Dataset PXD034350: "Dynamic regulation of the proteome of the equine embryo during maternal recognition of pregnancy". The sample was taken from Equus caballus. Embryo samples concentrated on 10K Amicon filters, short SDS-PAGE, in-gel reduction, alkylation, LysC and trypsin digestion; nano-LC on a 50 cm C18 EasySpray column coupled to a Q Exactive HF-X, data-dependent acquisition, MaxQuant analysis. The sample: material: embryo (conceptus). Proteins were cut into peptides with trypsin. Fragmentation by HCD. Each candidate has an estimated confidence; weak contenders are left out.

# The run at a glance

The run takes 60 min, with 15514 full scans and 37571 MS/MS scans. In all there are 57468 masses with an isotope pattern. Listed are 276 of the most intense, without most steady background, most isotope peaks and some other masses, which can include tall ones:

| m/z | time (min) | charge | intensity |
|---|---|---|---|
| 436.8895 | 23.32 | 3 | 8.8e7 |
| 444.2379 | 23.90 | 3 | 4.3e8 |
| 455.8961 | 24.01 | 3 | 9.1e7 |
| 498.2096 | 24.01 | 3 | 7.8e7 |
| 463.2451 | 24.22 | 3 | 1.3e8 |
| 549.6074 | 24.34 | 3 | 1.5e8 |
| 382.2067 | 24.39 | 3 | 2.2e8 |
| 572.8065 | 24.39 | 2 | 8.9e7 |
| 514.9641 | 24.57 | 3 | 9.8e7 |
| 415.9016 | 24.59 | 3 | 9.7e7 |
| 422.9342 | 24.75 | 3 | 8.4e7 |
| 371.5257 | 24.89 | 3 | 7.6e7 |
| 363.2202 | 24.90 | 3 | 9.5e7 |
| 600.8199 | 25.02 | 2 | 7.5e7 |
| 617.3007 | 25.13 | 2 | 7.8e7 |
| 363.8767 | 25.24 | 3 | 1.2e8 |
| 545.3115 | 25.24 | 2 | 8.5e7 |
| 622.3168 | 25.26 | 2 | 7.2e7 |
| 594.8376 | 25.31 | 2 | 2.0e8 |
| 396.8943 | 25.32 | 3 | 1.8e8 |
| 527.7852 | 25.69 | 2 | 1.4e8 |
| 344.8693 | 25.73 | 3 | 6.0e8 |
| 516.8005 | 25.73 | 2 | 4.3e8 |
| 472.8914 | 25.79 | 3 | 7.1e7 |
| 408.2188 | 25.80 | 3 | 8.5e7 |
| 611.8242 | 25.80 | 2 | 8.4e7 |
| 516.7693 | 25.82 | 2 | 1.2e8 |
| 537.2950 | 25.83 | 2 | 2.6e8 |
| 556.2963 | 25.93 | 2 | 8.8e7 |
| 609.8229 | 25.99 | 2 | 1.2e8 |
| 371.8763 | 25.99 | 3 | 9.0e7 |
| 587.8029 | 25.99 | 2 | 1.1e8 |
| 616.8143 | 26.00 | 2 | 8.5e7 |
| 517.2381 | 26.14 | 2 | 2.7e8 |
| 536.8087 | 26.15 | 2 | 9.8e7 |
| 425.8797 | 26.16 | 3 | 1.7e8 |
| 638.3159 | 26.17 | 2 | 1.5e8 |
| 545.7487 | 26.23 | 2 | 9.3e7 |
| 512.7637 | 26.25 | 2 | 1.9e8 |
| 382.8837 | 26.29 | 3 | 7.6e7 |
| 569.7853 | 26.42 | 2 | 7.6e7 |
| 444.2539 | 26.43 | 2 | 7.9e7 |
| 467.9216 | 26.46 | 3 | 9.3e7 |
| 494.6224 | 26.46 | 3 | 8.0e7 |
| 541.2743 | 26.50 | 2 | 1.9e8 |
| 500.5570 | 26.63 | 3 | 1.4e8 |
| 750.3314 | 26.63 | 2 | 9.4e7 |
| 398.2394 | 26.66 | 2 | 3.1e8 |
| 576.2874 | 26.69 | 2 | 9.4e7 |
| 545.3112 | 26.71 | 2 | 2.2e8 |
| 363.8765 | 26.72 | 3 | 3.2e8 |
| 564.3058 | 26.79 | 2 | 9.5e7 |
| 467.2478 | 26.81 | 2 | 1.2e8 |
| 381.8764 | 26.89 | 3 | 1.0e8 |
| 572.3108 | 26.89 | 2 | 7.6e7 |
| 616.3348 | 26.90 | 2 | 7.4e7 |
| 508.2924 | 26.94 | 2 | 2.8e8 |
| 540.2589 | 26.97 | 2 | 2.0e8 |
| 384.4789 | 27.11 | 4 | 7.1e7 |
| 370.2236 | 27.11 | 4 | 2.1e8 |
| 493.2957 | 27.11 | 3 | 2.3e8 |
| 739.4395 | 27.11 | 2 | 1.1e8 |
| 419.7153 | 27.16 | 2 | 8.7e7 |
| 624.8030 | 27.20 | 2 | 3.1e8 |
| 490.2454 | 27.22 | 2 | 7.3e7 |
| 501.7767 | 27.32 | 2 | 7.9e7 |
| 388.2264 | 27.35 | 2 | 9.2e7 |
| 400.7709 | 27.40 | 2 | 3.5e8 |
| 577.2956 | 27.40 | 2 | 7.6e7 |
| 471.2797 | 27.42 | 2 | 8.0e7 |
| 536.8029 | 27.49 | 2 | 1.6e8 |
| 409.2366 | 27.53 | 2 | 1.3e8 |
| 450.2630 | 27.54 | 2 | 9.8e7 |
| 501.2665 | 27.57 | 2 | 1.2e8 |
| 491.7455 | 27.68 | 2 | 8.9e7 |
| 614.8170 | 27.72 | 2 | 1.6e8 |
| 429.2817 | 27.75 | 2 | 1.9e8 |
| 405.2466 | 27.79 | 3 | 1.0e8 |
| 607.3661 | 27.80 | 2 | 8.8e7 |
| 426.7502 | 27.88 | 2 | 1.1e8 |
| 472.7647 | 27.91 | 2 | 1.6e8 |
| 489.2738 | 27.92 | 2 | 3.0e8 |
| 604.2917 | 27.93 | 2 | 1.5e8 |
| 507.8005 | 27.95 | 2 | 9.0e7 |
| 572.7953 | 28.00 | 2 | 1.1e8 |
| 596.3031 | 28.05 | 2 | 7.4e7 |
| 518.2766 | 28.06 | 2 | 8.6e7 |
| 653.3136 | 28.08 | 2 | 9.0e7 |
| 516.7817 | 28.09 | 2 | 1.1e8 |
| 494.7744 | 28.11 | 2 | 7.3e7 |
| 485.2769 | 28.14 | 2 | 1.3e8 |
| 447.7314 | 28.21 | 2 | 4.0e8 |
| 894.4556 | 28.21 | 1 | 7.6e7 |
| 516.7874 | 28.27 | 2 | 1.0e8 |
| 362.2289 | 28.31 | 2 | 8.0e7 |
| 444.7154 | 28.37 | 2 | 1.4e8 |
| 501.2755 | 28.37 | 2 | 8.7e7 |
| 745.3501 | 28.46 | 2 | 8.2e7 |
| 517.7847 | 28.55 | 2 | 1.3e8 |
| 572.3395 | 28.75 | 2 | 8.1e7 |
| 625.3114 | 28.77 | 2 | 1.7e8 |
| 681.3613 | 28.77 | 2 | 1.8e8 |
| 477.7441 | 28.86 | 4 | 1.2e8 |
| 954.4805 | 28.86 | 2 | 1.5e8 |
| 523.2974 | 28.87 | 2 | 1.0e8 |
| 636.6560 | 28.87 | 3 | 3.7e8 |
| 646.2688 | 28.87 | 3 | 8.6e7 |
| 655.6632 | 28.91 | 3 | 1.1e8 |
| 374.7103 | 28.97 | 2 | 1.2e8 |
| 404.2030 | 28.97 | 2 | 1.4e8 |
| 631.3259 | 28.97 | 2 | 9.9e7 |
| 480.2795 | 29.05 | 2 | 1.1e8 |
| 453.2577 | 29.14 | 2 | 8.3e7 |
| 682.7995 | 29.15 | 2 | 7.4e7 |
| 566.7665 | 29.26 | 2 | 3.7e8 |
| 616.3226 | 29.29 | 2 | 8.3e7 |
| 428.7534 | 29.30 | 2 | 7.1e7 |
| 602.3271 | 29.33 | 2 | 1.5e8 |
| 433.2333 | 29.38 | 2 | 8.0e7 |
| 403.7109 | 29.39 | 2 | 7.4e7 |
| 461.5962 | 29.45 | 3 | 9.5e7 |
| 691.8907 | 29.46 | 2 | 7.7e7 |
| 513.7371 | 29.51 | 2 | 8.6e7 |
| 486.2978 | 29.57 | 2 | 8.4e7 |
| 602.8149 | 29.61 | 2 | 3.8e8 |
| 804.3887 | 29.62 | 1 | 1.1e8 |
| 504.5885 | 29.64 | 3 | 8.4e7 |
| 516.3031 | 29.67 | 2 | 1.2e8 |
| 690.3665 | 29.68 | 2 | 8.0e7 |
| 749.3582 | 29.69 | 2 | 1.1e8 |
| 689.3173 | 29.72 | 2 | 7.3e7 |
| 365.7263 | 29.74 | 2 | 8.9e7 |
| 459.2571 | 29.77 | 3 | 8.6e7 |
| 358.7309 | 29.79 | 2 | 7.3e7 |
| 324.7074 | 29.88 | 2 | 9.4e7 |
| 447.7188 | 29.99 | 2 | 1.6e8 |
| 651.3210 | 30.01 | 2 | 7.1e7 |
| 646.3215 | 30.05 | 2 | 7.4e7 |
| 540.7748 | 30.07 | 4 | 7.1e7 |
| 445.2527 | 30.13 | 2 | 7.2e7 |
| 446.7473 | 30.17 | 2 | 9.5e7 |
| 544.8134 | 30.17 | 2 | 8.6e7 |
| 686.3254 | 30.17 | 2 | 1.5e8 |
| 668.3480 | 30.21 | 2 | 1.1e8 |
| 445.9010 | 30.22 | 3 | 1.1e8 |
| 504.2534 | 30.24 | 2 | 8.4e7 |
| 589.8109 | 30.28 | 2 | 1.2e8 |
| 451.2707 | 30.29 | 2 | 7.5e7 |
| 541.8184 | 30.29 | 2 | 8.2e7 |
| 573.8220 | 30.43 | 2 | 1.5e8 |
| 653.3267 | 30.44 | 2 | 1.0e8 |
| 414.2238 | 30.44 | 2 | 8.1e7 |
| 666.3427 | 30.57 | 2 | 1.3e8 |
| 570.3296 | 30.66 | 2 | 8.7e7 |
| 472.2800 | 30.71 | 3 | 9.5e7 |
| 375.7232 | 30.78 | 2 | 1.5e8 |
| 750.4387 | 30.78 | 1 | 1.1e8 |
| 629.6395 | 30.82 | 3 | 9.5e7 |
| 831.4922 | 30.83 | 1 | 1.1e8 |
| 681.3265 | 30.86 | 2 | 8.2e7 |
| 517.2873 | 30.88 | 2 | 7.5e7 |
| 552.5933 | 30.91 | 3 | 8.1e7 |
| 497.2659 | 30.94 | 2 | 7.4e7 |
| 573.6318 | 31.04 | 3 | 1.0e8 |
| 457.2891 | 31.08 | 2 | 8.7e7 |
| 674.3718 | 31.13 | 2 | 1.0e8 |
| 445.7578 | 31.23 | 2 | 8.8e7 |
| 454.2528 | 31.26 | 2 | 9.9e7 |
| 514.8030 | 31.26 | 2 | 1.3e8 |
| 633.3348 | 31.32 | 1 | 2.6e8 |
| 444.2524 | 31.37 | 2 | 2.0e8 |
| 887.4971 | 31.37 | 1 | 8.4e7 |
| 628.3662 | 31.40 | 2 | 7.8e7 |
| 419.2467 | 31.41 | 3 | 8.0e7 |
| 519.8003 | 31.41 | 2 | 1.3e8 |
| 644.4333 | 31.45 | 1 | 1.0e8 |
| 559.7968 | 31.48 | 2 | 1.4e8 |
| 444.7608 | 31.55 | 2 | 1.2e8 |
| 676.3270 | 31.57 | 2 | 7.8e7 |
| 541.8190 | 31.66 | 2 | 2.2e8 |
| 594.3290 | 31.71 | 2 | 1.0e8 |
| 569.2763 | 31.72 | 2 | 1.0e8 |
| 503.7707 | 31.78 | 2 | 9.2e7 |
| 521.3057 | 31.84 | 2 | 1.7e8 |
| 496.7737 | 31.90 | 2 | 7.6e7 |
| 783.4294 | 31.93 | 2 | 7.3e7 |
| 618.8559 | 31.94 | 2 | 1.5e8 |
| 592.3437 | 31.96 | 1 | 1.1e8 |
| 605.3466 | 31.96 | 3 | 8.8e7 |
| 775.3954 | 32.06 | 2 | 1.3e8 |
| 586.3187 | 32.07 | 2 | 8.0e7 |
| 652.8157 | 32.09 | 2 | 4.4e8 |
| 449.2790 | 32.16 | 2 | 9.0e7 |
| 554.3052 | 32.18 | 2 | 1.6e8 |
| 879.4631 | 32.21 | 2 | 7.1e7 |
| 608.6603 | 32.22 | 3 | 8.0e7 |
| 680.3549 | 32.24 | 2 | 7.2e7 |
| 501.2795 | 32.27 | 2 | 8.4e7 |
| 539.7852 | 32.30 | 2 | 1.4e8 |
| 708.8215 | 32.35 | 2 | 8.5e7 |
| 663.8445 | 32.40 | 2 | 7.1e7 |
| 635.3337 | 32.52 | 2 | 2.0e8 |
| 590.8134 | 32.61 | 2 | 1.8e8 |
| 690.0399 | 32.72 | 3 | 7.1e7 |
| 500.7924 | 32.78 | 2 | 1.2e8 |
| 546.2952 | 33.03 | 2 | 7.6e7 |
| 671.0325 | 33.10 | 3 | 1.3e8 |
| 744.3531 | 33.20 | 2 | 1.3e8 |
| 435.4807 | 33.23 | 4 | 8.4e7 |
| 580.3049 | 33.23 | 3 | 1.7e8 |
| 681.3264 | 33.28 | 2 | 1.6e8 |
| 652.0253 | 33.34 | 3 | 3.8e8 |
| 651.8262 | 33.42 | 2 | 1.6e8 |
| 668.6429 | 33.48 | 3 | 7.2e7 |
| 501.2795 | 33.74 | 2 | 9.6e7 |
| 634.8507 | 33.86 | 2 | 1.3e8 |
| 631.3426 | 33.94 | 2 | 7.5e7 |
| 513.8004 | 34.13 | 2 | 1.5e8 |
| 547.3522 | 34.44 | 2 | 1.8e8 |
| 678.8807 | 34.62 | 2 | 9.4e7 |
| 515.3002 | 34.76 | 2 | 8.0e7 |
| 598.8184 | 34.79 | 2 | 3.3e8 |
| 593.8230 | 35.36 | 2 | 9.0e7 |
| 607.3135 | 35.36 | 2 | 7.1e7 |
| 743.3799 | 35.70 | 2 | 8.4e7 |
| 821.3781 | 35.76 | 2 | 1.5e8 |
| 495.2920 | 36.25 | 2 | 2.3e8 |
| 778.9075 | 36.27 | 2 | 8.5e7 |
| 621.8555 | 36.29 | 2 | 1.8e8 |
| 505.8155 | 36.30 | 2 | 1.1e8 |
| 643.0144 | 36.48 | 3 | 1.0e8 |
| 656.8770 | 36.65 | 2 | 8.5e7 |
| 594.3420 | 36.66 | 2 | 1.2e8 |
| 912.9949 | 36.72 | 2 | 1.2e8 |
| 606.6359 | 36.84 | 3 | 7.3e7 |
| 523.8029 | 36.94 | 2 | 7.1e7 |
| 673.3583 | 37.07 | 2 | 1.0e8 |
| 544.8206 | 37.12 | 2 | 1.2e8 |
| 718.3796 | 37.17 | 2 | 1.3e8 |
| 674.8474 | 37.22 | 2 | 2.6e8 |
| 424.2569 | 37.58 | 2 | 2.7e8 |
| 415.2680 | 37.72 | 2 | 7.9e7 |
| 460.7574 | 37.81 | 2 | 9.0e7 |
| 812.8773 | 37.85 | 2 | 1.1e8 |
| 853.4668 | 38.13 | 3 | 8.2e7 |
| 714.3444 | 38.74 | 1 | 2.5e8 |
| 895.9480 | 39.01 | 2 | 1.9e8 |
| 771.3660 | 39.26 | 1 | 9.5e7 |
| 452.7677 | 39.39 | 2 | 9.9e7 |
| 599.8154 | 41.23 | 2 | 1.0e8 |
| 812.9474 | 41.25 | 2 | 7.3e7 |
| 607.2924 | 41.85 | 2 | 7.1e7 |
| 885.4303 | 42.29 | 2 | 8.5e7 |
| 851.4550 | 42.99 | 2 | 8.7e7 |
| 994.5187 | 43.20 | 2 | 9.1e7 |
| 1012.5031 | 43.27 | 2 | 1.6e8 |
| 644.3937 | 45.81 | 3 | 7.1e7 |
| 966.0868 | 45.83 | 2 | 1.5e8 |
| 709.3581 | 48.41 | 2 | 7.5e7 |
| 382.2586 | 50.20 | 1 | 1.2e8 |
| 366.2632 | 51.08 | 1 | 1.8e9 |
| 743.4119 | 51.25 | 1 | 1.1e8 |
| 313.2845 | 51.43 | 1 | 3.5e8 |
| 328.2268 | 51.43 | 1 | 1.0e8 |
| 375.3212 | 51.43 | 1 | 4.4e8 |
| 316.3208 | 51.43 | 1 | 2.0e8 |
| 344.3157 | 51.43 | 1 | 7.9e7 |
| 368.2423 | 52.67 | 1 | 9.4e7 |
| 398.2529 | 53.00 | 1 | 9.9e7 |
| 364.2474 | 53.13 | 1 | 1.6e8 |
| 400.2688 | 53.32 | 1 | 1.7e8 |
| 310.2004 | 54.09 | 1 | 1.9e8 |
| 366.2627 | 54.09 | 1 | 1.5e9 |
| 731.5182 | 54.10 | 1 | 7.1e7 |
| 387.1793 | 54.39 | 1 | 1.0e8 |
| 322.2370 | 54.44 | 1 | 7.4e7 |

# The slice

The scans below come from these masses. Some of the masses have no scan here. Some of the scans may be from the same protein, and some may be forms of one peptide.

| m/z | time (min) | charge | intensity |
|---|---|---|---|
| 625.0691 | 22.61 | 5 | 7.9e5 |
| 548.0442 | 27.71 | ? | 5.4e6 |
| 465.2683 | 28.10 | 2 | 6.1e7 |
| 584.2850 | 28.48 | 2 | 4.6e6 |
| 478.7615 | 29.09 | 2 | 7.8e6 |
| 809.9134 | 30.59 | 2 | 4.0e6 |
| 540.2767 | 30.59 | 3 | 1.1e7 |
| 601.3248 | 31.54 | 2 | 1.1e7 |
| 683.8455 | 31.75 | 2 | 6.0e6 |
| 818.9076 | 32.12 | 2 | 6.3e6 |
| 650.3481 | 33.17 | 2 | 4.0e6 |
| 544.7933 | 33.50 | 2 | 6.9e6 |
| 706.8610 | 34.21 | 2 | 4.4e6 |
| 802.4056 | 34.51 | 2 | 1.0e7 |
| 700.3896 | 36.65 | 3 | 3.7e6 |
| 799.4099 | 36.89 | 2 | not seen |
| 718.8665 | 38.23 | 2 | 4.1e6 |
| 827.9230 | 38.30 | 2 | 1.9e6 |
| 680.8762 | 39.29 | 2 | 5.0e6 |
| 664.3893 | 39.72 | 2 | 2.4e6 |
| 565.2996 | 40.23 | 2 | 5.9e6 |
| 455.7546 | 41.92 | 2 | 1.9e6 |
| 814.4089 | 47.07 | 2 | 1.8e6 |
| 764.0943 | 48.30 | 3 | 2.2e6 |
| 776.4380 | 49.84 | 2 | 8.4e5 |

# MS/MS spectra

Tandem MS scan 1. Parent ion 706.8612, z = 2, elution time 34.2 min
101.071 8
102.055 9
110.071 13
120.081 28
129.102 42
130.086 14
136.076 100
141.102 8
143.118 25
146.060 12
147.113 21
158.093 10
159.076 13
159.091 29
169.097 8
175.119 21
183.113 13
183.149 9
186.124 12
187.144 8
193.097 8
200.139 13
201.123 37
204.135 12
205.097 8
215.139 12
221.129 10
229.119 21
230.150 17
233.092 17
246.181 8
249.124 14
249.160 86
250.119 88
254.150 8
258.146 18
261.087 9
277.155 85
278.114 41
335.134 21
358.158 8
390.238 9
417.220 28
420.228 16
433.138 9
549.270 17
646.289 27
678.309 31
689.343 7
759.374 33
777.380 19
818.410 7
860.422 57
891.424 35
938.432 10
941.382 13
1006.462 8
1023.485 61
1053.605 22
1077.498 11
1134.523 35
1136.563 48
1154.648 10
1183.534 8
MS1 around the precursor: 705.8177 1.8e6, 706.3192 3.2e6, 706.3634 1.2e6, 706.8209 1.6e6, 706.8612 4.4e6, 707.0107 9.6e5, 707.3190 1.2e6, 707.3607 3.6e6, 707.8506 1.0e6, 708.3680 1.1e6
Call: IYLYTLND(+57.02)NAR (0.25)
Marked peaks: 175.119 y1 | 646.289 y5 | 759.374 y6 | 860.422 y7 | 1023.485 y8 | 1136.563 y9 | 277.155 b2 | 390.238 b3 | 158.093 y1-NH3 | 1006.462 y8-NH3 | 249.160 a2 | 136.076 imm(Y)

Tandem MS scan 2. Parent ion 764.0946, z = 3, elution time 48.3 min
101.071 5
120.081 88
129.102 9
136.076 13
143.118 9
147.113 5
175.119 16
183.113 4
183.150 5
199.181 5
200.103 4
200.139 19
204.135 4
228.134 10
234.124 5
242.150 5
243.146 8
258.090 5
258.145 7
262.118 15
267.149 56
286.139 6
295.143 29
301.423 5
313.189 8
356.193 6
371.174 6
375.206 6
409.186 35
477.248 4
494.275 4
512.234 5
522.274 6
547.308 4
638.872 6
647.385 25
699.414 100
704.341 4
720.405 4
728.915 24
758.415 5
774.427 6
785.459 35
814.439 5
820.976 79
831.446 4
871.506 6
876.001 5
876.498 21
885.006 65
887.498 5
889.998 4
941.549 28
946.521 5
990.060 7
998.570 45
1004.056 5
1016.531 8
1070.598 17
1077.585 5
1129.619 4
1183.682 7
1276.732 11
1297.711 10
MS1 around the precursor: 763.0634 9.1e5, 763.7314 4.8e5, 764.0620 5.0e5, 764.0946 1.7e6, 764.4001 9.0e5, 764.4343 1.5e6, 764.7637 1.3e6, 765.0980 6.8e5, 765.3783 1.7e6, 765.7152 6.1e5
Call: FFNLQALYPLLRDPSLNLR (0.99)
Marked peaks: 175.119 y1 | 699.414 y6 | 814.439 y7 | 647.385 y11(2+) | 728.915 y12(2+) | 785.459 y13(2+) | 820.976 y14(2+) | 885.006 y15(2+) | 941.549 y16(2+) | 998.570 y17(2+) | 295.143 b2 | 409.186 b3 | 522.274 b4 | 1276.732 y11-NH3 | 638.872 y11-NH3(2+) | 720.405 y12-NH3(2+) | 876.001 y15-H2O(2+) | 876.498 y15-NH3(2+) | 990.060 y17-NH3(2+) | 704.341 b6-NH3 | 267.149 a2 | 494.275 a4 | 758.415 precursor-NH3(3+) | 200.103 int(QA) | 200.139 int(NL-CO) | 228.134 int(NL) | 234.124 int(FN-CO) | 242.150 int(LQ) | 262.118 int(FN) | 313.189 int(LQA) | 356.193 int(NLQ) | 101.071 imm(Q) | 120.081 imm(F) | 136.076 imm(Y)

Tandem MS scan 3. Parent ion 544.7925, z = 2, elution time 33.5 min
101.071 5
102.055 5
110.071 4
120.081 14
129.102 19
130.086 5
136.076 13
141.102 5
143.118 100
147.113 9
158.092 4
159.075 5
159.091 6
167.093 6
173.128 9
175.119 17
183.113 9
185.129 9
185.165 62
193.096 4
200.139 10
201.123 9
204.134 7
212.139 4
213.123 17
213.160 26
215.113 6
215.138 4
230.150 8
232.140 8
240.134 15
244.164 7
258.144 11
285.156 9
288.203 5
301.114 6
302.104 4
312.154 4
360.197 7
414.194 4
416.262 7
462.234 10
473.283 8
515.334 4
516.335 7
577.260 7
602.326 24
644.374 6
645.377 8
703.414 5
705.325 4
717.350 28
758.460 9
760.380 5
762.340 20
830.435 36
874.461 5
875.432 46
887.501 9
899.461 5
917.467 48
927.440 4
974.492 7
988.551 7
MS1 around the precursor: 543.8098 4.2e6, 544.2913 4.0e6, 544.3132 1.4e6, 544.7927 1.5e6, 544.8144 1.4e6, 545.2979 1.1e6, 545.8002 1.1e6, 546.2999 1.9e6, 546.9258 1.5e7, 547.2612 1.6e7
Call: IVLGQDWEK with an M+1 precursor (0.99)
Marked peaks: 147.113 y1 | 462.234 y3 | 577.260 y4 | 705.325 y5 | 762.340 y6 | 875.432 y7 | 974.492 y8 | 213.160 b2 | 129.102 y1-H2O | 130.086 y1-NH3 | 258.144 y2-H2O | 185.165 a2 | 301.114 int(GQD) | 101.071 imm(Q) | 102.055 imm(E) | 159.091 imm(W)

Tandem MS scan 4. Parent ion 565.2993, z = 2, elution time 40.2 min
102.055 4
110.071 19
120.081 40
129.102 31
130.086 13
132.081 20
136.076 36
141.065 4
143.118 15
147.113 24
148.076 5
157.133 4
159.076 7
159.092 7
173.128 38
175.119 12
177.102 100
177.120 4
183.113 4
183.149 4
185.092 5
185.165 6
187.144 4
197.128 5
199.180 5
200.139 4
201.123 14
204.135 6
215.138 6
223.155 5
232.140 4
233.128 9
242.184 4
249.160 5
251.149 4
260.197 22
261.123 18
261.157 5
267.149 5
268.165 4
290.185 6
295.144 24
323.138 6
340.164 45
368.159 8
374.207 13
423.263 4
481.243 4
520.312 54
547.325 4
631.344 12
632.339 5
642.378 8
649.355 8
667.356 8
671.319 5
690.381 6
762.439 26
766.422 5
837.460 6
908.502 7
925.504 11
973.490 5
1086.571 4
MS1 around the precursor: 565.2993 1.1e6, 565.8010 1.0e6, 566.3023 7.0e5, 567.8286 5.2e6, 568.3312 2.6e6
Call: FGYLSKTE(+57.02)K (0.40); alternatively FGYLSK(+57.02)TEK (0.10)
Marked peaks (best match): 147.113 y1 | 649.355 y5 | 762.439 y6 | 925.504 y7 | 368.159 b3 | 481.243 b4 | 129.102 y1-H2O | 130.086 y1-NH3 | 631.344 y5-H2O | 177.102 a2 | 340.164 a3 | 173.128 int(LS-CO) | 183.113 int(LS-H2O) | 201.123 int(LS) | 120.081 imm(F) | 136.076 imm(Y)

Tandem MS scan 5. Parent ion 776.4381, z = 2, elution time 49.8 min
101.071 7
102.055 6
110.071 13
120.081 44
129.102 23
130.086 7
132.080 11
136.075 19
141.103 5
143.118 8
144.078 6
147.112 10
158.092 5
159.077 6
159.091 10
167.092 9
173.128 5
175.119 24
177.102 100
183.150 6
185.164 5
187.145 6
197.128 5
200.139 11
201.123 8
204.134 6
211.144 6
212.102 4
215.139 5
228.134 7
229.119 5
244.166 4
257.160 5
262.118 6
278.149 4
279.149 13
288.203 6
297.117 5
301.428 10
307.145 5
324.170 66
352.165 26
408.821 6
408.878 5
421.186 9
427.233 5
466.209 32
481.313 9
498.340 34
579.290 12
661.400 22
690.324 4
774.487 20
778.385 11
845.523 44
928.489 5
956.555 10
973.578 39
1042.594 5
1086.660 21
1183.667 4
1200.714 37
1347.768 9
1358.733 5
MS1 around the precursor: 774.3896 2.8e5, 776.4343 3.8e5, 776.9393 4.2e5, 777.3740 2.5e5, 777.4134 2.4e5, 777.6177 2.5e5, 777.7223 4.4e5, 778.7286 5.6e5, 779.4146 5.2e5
Call: (+57.02)-FFNLQALYPLLR (0.80)
Marked peaks: 175.119 y1 | 288.203 y2 | 498.340 y4 | 661.400 y5 | 774.487 y6 | 845.523 y7 | 973.578 y8 | 1086.660 y9 | 1200.714 y10 | 1347.768 y11 | 352.165 b2 | 466.209 b3 | 579.290 b4 | 778.385 b6 | 158.092 y1-NH3 | 481.313 y4-NH3 | 956.555 y8-NH3 | 1183.667 y10-NH3 | 690.324 b5-NH3 | 177.102 a1 | 324.170 a2 | 183.150 int(PL-CO) | 200.139 int(NL-CO) | 211.144 int(PL) | 228.134 int(NL) | 262.118 int(FN) | 101.071 imm(Q) | 120.081 imm(F) | 136.075 imm(Y)

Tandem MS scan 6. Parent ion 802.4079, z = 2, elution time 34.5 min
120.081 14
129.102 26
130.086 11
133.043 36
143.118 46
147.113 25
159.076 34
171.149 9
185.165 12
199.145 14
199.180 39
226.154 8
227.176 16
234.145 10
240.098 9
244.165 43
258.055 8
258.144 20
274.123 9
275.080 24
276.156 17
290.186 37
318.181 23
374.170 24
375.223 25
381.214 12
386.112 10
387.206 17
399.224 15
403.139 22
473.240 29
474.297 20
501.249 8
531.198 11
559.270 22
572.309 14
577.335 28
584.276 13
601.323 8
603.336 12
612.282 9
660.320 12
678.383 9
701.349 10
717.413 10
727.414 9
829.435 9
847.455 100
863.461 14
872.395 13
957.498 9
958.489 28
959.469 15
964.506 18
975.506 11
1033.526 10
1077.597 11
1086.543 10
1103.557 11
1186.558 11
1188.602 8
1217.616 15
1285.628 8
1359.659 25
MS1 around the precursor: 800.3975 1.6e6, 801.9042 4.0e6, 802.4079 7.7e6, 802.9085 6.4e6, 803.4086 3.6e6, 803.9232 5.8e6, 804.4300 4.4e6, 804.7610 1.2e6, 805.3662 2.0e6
Call: LLC(+57.02)NQQPFEVVEK (0.99)
Marked peaks: 147.113 y1 | 276.156 y2 | 375.223 y3 | 474.297 y4 | 603.336 y5 | 847.455 y7 | 975.506 y8 | 1217.616 y10 | 227.176 b2 | 387.206 b3 | 501.249 b4 | 129.102 y1-H2O | 130.086 y1-NH3 | 258.144 y2-H2O | 957.498 y8-H2O | 958.489 y8-NH3 | 1086.543 y9-NH3 | 612.282 b5-NH3 | 199.180 a2 | 374.170 int(PFE) | 403.139 int(C(+57.02)NQ) | 473.240 int(PFEV) | 531.198 int(C(+57.02)NQQ) | 572.309 int(PFEVV) | 701.349 int(PFEVVE) | 120.081 imm(F) | 133.043 imm(C(cam))

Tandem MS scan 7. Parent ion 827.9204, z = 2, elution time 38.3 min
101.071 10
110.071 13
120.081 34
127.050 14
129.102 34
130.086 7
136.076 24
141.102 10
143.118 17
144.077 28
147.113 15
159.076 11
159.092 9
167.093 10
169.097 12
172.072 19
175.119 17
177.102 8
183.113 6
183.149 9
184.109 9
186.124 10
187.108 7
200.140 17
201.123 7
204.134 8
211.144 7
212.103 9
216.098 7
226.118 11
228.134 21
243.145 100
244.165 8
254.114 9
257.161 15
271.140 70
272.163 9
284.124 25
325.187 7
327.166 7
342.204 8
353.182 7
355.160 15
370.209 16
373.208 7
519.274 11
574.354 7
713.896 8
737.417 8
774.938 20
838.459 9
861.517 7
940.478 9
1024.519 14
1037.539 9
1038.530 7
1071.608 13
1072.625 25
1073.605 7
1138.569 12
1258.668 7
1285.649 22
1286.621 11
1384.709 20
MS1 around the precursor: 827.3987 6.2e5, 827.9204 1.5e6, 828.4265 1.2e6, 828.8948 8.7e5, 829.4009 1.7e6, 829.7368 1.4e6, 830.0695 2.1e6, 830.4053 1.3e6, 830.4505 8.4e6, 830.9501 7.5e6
Call: (+57.02)-NVVFNGETYNSLIK (0.80)
Marked peaks: 147.113 y1 | 574.354 y5 | 737.417 y6 | 838.459 y7 | 1024.519 y9 | 1138.569 y10 | 1285.649 y11 | 1384.709 y12 | 172.072 b1 | 271.140 b2 | 370.209 b3 | 129.102 y1-H2O | 130.086 y1-NH3 | 254.114 b2-NH3 | 353.182 b3-NH3 | 144.077 a1 | 243.145 a2 | 183.113 int(SL-H2O) | 201.123 int(SL) | 120.081 imm(F) | 136.076 imm(Y)

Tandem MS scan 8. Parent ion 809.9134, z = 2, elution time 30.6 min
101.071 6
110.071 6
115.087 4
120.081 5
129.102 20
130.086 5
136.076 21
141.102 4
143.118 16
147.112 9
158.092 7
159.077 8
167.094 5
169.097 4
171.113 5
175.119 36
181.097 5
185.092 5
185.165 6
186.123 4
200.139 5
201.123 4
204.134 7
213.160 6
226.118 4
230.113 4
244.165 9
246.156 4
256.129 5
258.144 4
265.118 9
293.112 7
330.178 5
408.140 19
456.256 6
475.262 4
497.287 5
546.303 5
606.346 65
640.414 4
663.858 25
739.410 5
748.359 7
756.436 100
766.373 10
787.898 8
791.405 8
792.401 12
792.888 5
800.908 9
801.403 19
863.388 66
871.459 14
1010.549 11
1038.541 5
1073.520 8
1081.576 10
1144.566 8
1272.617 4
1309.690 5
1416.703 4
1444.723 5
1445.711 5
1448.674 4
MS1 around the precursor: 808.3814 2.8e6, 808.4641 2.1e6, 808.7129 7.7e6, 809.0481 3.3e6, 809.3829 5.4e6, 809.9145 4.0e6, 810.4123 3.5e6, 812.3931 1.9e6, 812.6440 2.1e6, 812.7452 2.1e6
Call: YEDLARDPLAQTAR (0.99)
Marked peaks: 175.119 y1 | 246.156 y2 | 475.262 y4 | 546.303 y5 | 756.436 y7 | 871.459 y8 | 606.346 y11(2+) | 663.858 y12(2+) | 293.112 b2 | 408.140 b3 | 748.359 b6 | 863.388 b7 | 1073.520 b9 | 1144.566 b10 | 1272.617 b11 | 158.092 y1-NH3 | 330.178 y3-NH3 | 739.410 y7-NH3 | 1081.576 y10-NH3 | 1309.690 y12-NH3 | 265.118 a2 | 800.908 precursor-H2O(2+) | 801.403 precursor-NH3(2+) | 230.113 int(QT) | 456.256 int(DLAR) | 101.071 imm(Q) | 136.076 imm(Y)

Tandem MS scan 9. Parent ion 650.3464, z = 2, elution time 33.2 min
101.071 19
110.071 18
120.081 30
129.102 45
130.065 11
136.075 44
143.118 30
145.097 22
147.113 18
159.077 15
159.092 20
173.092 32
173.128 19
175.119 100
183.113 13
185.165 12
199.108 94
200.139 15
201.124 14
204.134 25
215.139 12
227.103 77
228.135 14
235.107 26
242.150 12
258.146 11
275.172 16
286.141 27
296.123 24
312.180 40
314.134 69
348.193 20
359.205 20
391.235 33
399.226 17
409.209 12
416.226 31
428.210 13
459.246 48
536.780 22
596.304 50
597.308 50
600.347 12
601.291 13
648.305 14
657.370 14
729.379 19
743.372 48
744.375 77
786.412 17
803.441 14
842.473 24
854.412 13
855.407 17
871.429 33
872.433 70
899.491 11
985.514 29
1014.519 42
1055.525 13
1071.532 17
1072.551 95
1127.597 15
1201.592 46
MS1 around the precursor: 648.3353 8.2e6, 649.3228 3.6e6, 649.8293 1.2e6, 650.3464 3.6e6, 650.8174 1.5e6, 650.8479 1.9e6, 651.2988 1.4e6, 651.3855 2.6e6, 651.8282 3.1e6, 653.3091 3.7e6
Call: TALD(+57.02)LEQIPSR (0.40); alternatively TALDLE(+57.02)QIPSR (0.35)
Marked peaks (best match): 175.119 y1 | 359.205 y3 | 600.347 y5 | 842.473 y7 | 1014.519 y8 | 1127.597 y9 | 173.092 b2 | 145.097 a2 | 101.071 imm(Q)

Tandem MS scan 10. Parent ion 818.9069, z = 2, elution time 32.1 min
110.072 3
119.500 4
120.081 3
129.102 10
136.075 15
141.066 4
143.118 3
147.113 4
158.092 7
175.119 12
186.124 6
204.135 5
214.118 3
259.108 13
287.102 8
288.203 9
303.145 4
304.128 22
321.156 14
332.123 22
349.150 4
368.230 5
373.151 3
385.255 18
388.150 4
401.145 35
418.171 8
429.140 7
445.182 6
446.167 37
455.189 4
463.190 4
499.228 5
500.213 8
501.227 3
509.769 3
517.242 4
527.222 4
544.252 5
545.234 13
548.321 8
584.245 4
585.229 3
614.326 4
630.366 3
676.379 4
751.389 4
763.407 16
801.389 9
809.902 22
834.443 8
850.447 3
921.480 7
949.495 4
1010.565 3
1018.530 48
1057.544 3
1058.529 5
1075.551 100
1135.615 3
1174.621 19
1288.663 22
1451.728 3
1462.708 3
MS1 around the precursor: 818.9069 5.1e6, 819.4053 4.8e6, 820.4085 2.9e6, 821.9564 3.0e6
Call: (+57.02)-QYNVGPSASQYPLR (0.45)
Marked peaks: 175.119 y1 | 288.203 y2 | 385.255 y3 | 548.321 y4 | 676.379 y5 | 763.407 y6 | 834.443 y7 | 921.480 y8 | 1018.530 y9 | 509.769 y9(2+) | 1075.551 y10 | 1174.621 y11 | 1288.663 y12 | 1451.728 y13 | 349.150 b2 | 463.190 b3 | 1462.708 b13 | 368.230 y3-NH3 | 1057.544 y10-H2O | 1058.529 y10-NH3 | 332.123 b2-NH3 | 445.182 b3-H2O | 446.167 b3-NH3 | 544.252 b4-H2O | 545.234 b4-NH3 | 158.092 a1 | 321.156 a2 | 809.902 precursor-H2O(2+) | 186.124 int(NV-CO) | 214.118 int(NV) | 136.075 imm(Y)

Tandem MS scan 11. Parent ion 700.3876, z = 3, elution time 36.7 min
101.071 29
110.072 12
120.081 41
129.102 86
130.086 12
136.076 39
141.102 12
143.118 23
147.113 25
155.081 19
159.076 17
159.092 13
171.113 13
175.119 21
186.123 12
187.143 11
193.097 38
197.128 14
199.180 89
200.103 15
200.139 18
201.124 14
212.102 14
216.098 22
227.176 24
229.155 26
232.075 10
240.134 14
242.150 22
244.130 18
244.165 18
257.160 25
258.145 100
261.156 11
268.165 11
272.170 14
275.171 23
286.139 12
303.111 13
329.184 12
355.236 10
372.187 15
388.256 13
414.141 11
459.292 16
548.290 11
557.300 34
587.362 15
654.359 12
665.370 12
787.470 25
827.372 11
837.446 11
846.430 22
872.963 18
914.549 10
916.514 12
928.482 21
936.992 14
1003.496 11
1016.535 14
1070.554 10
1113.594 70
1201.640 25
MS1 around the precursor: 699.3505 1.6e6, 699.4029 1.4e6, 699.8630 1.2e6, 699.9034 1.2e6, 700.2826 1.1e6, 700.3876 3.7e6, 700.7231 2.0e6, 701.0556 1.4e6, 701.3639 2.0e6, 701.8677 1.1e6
Call: LIQAC(+57.02)ALKGDLESIQAIQK (0.99)
Marked peaks: 147.113 y1 | 275.171 y2 | 388.256 y3 | 459.292 y4 | 587.362 y5 | 787.470 y7 | 916.514 y8 | 1201.640 y11 | 665.370 y12(2+) | 837.446 y15(2+) | 872.963 y16(2+) | 936.992 y17(2+) | 227.176 b2 | 355.236 b3 | 1070.554 b10 | 129.102 y1-H2O | 130.086 y1-NH3 | 257.160 y2-H2O | 258.145 y2-NH3 | 928.482 y17-NH3(2+) | 199.180 a2 | 286.139 int(GDL) | 303.111 int(AC(+57.02)A) | 329.184 int(SIQ) | 101.071 imm(Q)

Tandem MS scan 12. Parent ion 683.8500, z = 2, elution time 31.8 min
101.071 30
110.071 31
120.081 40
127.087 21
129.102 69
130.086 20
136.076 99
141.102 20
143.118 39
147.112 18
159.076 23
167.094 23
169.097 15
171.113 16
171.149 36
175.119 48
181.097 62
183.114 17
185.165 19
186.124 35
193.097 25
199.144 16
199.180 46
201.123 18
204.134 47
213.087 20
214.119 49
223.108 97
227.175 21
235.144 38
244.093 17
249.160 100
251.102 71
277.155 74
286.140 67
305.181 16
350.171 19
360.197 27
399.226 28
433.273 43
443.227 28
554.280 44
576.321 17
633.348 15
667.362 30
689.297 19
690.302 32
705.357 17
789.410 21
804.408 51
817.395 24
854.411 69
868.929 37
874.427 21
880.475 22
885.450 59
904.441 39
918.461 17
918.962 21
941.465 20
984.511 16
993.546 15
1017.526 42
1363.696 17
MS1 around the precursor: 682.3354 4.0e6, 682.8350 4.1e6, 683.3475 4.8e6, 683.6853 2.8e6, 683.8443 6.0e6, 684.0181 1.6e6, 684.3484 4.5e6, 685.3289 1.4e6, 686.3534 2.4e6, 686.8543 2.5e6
Call: SYVLDND(+57.02)VVSAK (0.35)
Marked peaks: 147.112 y1 | 305.181 y3 | 789.410 y7 | 904.441 y8 | 1017.526 y9 | 251.102 b2 | 350.171 b3 | 129.102 y1-H2O | 130.086 y1-NH3 | 201.123 y2-NH3 | 223.108 a2 | 136.076 imm(Y)

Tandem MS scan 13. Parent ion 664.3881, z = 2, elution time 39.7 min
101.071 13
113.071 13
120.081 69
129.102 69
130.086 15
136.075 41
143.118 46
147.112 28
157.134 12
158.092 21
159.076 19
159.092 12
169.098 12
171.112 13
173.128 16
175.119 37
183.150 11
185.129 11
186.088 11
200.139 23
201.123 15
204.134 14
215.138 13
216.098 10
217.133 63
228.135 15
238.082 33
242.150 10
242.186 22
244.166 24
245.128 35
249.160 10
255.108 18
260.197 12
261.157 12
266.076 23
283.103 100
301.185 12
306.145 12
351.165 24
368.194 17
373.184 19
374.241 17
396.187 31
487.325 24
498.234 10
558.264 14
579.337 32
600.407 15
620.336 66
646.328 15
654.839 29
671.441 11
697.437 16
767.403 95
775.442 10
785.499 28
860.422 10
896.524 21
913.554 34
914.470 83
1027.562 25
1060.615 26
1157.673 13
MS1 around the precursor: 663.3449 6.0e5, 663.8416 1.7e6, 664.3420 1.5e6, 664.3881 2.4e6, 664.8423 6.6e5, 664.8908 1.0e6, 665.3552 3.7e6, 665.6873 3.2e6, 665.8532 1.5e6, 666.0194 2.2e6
Call: AVPFQNAILNIK (0.99)
Marked peaks: 147.112 y1 | 260.197 y2 | 374.241 y3 | 487.325 y4 | 600.407 y5 | 671.441 y6 | 785.499 y7 | 913.554 y8 | 1060.615 y9 | 1157.673 y10 | 579.337 y10(2+) | 171.112 b2 | 129.102 y1-H2O | 130.086 y1-NH3 | 242.186 y2-H2O | 896.524 y8-NH3 | 143.118 a2 | 558.264 int(PFQNA) | 101.071 imm(Q) | 120.081 imm(F)

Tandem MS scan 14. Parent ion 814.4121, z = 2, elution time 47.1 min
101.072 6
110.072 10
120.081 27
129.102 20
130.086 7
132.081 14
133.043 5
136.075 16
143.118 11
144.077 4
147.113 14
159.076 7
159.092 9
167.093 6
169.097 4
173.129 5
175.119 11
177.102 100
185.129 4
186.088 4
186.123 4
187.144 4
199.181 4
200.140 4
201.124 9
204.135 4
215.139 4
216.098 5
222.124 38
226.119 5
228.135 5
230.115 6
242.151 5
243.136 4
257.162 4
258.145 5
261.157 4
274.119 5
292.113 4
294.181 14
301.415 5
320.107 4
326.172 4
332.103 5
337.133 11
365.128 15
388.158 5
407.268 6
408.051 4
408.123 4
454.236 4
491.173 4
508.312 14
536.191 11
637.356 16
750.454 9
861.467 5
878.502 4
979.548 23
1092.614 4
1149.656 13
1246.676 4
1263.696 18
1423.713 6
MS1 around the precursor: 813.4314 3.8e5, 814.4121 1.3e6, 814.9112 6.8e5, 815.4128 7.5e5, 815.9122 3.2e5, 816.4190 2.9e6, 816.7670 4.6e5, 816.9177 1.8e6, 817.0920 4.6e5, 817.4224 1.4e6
Call: (+57.02)-FC(+57.02)NGLTQIETLFK (0.85)
Marked peaks: 147.113 y1 | 294.181 y2 | 407.268 y3 | 508.312 y4 | 637.356 y5 | 750.454 y6 | 878.502 y7 | 979.548 y8 | 1092.614 y9 | 1149.656 y10 | 1263.696 y11 | 1423.713 y12 | 365.128 b2 | 536.191 b4 | 129.102 y1-H2O | 130.086 y1-NH3 | 861.467 y7-NH3 | 1246.676 y11-NH3 | 177.102 a1 | 337.133 a2 | 187.144 int(LT-CO) | 215.139 int(LT) | 230.115 int(TQ) | 242.151 int(QI) | 243.136 int(IE) | 261.157 int(LF) | 332.103 int(C(+57.02)NG) | 101.072 imm(Q) | 120.081 imm(F) | 133.043 imm(C(cam))

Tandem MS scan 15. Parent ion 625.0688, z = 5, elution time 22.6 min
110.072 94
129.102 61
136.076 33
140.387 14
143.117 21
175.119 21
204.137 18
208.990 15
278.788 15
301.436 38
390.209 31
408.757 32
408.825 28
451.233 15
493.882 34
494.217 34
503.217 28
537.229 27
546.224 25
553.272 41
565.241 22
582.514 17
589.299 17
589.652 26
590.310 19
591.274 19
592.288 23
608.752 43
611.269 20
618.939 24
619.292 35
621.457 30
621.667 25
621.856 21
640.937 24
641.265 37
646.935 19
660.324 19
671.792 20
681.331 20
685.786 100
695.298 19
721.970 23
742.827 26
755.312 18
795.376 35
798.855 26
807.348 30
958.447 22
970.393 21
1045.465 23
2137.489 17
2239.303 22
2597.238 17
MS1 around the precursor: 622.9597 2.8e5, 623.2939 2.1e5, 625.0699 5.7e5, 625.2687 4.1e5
Call: C(+57.02)DNC(+57.02)RRPGAEPGHEGSTGHSYNQYSQR with an M+1 precursor (0.99)
Marked peaks: 175.119 y1 | 390.209 y3 | 553.272 y4 | 681.331 y5 | 795.376 y6 | 958.447 y7 | 1045.465 y8 | 742.827 y13(2+) | 807.348 y14(2+) | 608.752 b10(2+) | 685.786 b12(2+) | 503.217 b13(3+) | 546.224 b14(3+) | 565.241 b15(3+) | 646.935 b18(3+) | 611.269 y10-H2O(2+) | 621.457 precursor-NH3(5+) | 110.072 imm(H) | 136.076 imm(Y)

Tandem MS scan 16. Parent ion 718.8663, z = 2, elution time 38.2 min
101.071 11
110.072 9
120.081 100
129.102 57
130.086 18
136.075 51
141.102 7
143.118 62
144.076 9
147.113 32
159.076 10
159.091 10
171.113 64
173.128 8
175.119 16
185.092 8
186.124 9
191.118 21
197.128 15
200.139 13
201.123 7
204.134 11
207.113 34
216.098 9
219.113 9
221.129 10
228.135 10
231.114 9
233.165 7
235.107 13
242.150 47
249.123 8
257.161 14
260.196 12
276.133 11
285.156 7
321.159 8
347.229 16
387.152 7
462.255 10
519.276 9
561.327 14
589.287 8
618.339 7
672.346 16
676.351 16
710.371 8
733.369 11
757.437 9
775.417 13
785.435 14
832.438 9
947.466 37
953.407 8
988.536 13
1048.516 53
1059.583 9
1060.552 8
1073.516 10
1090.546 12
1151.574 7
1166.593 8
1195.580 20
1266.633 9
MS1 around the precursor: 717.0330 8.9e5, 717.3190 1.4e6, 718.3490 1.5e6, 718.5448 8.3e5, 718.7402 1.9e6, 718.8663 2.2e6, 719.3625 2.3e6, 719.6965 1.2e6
Call: GLAFTD(+57.02)VDVDSIK (0.65); alternatively GLAFTDVD(+57.02)VDSIK (0.05)
Marked peaks (best match): 147.113 y1 | 260.196 y2 | 347.229 y3 | 462.255 y4 | 561.327 y5 | 676.351 y6 | 775.417 y7 | 947.466 y8 | 1048.516 y9 | 1195.580 y10 | 171.113 b2 | 242.150 b3 | 129.102 y1-H2O | 130.086 y1-NH3 | 589.287 y10-H2O(2+) | 143.118 a2 | 173.128 int(SI-CO) | 191.118 int(AF-CO) | 201.123 int(SI) | 219.113 int(AF) | 221.129 int(FT-CO) | 231.114 int(FT-H2O) | 249.123 int(FT) | 387.152 int(D(+57.02)VD) | 120.081 imm(F)

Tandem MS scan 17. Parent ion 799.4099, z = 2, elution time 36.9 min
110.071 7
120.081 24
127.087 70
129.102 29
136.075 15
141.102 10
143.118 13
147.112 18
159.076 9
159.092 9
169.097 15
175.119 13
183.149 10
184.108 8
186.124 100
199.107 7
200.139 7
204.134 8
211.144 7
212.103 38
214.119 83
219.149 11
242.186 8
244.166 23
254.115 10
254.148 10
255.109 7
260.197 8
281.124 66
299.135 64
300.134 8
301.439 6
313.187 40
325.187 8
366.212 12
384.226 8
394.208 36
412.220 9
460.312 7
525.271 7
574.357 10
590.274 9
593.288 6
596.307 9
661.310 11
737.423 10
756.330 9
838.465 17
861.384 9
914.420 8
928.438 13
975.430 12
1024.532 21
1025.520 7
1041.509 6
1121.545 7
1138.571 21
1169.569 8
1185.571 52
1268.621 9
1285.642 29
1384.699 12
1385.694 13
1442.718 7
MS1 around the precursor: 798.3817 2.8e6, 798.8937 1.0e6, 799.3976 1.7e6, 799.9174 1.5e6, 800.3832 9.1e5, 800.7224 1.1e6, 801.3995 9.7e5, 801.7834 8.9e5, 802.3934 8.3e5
Call: NVVFNGETYNSLIK (0.99)
Marked peaks: 147.112 y1 | 260.197 y2 | 460.312 y4 | 574.357 y5 | 737.423 y6 | 838.465 y7 | 1024.532 y9 | 1138.571 y10 | 1285.642 y11 | 1384.699 y12 | 214.119 b2 | 313.187 b3 | 129.102 y1-H2O | 242.186 y2-H2O | 1121.545 y10-NH3 | 1268.621 y11-NH3 | 186.124 a2 | 120.081 imm(F) | 136.075 imm(Y) | 1385.694 y12+i

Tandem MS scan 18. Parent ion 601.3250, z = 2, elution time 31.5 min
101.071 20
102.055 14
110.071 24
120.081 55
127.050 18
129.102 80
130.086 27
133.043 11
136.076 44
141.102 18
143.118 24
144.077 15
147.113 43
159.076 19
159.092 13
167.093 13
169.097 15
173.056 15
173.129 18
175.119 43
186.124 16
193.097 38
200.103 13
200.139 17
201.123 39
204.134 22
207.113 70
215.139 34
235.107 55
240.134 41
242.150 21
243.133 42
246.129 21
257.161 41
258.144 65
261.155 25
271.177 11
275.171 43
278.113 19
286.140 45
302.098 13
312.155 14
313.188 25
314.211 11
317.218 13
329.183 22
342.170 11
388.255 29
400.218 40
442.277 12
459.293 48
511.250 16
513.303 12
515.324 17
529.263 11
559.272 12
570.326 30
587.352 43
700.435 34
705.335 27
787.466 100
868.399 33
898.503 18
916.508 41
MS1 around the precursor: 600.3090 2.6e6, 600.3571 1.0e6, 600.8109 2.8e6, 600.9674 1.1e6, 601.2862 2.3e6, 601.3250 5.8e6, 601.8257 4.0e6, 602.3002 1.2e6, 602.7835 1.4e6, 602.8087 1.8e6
Relative to scan 11, the neutral mass is about 897.51 Da lighter. Recurring here: scan 11's y1, y2, y3, y4, y5, y7 and y8.
Call: GDLESIQAIQK (0.99)
Marked peaks: 147.113 y1 | 275.171 y2 | 388.255 y3 | 459.293 y4 | 587.352 y5 | 700.435 y6 | 787.466 y7 | 916.508 y8 | 173.056 b2 | 286.140 b3 | 129.102 y1-H2O | 130.086 y1-NH3 | 257.161 y2-H2O | 570.326 y5-NH3 | 898.503 y8-H2O | 258.144 a3 | 313.188 int(IQA) | 329.183 int(SIQ) | 400.218 int(SIQA) | 101.071 imm(Q) | 102.055 imm(E)

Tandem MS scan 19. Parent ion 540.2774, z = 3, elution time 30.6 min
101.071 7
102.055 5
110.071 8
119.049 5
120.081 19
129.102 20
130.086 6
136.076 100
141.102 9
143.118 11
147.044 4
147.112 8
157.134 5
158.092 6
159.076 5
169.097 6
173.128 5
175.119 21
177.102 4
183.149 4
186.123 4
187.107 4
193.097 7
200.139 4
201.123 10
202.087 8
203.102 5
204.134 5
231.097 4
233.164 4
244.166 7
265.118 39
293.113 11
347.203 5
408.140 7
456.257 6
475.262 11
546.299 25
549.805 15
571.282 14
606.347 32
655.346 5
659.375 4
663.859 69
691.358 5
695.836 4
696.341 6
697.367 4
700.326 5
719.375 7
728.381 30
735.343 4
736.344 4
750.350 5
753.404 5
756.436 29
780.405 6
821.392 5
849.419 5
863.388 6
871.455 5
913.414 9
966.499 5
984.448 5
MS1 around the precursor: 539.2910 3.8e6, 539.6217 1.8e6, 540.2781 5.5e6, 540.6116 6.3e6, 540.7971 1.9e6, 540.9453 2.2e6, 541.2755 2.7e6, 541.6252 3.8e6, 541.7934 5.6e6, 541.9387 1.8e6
The same neutral mass as scan 8, at another charge and at about the same time. Recurring here: scan 8's b7, y1, y4, y5, y7, y8, y11(2+) and y12(2+).
Call: YEDLARDPLAQTAR (0.99)
Marked peaks: 175.119 y1 | 347.203 y3 | 475.262 y4 | 546.299 y5 | 756.436 y7 | 871.455 y8 | 549.805 y10(2+) | 606.347 y11(2+) | 663.859 y12(2+) | 728.381 y13(2+) | 293.113 b2 | 408.140 b3 | 863.388 b7 | 158.092 y1-NH3 | 655.346 y12-NH3(2+) | 719.375 y13-H2O(2+) | 265.118 a2 | 456.257 int(DLAR) | 101.071 imm(Q) | 102.055 imm(E) | 136.076 imm(Y)

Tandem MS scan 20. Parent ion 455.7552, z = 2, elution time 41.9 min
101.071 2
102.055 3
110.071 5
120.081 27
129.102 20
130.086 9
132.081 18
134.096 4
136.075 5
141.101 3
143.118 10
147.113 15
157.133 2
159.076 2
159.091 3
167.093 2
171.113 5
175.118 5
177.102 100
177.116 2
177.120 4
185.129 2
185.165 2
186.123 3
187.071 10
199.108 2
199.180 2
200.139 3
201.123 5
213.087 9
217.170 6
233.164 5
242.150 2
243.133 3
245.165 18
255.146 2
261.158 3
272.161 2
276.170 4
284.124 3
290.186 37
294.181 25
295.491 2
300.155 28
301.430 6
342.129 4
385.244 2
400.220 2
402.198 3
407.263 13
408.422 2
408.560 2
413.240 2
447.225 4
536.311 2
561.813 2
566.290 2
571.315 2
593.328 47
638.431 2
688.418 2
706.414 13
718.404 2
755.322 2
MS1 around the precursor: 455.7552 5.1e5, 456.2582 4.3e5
Call: GELFGIFK (0.80)
Marked peaks: 147.113 y1 | 294.181 y2 | 407.263 y3 | 187.071 b2 | 300.155 b3 | 447.225 b4 | 129.102 y1-H2O | 130.086 y1-NH3 | 276.170 y2-H2O | 159.076 a2 | 272.161 a3 | 102.055 imm(E) | 120.081 imm(F)

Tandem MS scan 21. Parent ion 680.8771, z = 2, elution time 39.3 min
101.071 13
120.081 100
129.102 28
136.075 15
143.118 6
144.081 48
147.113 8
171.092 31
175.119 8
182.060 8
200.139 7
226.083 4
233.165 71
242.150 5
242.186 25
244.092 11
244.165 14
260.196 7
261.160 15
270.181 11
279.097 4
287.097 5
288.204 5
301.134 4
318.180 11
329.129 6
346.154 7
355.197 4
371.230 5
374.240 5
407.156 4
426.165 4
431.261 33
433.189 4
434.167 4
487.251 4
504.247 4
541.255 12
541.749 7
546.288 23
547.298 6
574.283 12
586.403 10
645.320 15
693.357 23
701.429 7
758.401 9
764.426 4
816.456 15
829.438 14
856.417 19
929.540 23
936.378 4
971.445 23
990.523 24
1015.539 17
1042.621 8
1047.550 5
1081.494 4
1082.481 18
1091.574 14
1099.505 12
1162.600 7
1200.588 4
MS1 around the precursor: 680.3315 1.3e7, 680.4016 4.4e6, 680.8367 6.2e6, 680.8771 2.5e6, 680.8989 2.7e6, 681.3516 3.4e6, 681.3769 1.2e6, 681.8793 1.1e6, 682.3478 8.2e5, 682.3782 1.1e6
Call: (+57.02)-VLTPELYAELR (0.50)
Marked peaks: 175.119 y1 | 288.204 y2 | 764.426 y6 | 990.523 y8 | 1091.574 y9 | 546.288 y9(2+) | 270.181 b2 | 371.230 b3 | 487.251 y8-NH3(2+) | 129.102 a1 | 242.186 a2 | 136.075 imm(Y)

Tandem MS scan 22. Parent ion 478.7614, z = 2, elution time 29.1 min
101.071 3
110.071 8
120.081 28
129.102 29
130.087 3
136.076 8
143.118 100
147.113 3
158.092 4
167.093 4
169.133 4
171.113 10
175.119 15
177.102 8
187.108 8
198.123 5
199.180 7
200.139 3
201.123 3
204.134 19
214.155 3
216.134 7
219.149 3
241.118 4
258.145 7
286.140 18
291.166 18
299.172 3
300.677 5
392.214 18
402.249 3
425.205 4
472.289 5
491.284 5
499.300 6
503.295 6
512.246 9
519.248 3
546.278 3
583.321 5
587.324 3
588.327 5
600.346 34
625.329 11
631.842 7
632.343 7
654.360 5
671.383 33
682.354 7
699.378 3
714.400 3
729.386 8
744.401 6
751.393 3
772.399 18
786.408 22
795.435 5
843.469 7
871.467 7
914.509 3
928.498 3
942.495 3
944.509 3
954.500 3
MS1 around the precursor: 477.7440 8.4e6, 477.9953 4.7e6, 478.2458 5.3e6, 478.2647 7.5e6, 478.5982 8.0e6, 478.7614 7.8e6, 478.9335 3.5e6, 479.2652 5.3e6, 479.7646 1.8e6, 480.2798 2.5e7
Call: (+57.02)-LDAPTNLR (0.85)
Marked peaks: 175.119 y1 | 402.249 y3 | 503.295 y4 | 600.346 y5 | 300.677 y5(2+) | 671.383 y6 | 786.408 y7 | 171.113 b1 | 286.140 b2 | 158.092 y1-NH3 | 583.321 y5-NH3 | 654.360 y6-NH3 | 143.118 a1 | 258.145 a2

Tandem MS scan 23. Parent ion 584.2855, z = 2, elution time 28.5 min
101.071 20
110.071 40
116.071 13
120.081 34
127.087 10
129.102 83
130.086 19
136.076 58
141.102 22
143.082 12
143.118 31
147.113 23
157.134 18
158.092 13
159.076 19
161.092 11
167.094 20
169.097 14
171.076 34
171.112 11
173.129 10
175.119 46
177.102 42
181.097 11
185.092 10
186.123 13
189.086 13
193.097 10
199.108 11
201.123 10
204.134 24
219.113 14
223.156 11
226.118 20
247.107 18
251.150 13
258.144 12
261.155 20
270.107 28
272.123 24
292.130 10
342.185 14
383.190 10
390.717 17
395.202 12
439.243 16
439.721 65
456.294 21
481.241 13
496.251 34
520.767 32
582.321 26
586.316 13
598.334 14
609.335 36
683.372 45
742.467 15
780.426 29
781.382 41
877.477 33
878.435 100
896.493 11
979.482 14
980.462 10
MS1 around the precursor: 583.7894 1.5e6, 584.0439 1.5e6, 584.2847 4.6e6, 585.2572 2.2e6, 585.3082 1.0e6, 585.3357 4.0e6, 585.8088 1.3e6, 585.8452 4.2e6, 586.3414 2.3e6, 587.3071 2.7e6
Call: STTPD(+57.02)ITGYR (0.90)
Marked peaks: 175.119 y1 | 395.202 y3 | 496.251 y4 | 609.335 y5 | 781.382 y6 | 878.435 y7 | 439.721 y7(2+) | 979.482 y8 | 189.086 b2 | 158.092 y1-NH3 | 481.241 y8-H2O(2+) | 171.076 b2-H2O | 272.123 b3-H2O | 161.092 a2 | 383.190 int(PD(+57.02)I) | 136.076 imm(Y)

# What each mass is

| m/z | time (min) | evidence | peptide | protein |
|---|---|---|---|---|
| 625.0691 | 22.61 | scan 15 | C(+57.02)DNC(+57.02)RRPGAEPGHEGSTGHSYNQYSQR with an M+1 precursor | FN1 |
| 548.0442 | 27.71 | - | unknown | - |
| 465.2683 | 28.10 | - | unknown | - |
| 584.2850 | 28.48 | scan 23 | STTPD(+57.02)ITGYR | FN1 |
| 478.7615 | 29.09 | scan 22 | (+57.02)-LDAPTNLR | FN1 |
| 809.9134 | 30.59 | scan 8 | YEDLARDPLAQTAR | CHST4 |
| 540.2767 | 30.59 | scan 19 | YEDLARDPLAQTAR | CHST4 |
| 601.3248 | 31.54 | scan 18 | GDLESIQAIQK | LRPPRC |
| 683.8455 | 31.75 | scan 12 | SYVLDND(+57.02)VVSAK (only a guess) | LRPPRC, if the peptide is right |
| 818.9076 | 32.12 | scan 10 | (+57.02)-QYNVGPSASQYPLR (only a guess) | FN1, if the peptide is right |
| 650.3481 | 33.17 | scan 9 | TALD(+57.02)LEQIPSR (only a guess) | LRPPRC, if the peptide is right |
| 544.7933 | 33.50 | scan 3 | IVLGQDWEK with an M+1 precursor | CHST4 |
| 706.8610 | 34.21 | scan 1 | IYLYTLND(+57.02)NAR (only a guess) | FN1, if the peptide is right |
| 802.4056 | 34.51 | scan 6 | LLC(+57.02)NQQPFEVVEK | CHST4 |
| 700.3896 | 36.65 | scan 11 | LIQAC(+57.02)ALKGDLESIQAIQK | LRPPRC |
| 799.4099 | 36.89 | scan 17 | NVVFNGETYNSLIK | LRPPRC |
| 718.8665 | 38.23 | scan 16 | GLAFTD(+57.02)VDVDSIK (uncertain) | FN1, if the peptide is right |
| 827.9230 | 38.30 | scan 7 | (+57.02)-NVVFNGETYNSLIK (uncertain) | LRPPRC, if the peptide is right |
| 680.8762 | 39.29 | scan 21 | (+57.02)-VLTPELYAELR (only a guess) | CKB, if the peptide is right |
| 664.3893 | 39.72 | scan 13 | AVPFQNAILNIK | ARL15 |
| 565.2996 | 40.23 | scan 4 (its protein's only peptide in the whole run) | FGYLSKTE(+57.02)K (only a guess) | UNC13B, if the peptide is right (rests on one peptide) |
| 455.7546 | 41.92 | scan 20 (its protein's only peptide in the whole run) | GELFGIFK (uncertain) | UNC13B, if the peptide is right (rests on one peptide) |
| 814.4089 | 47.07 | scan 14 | (+57.02)-FC(+57.02)NGLTQIETLFK | CKB |
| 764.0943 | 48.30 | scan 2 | FFNLQALYPLLRDPSLNLR | CHST4 |
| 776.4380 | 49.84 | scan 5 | (+57.02)-FFNLQALYPLLR (uncertain) | CHST4, if the peptide is right |

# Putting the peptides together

- Scans 2, 3, 6, 8 and 19: 4 peptides of Sulfotransferase (CHST4, A0A3Q2HU28). These scans cover residues 157-169, 184-202, 230-238 and 279-292 of its 392 residues. Scan 5 may belong here too.
- Scans 11, 17 and 18: 3 peptides of Leucine-rich PPR motif-containing protein, mitochondrial (LRPPRC, A0A9L0T6V8). These scans cover residues 1062-1075 and 1145-1163 of its 1369 residues. Scans 7, 9 and 12 may belong here too.
- Scans 15, 22 and 23: 3 peptides of Fibronectin (FN1, Q28377). These scans cover residues 997-1004, 1198-1207 and 2421-2447 of its 2477 residues. Scans 1, 10 and 16 may belong here too.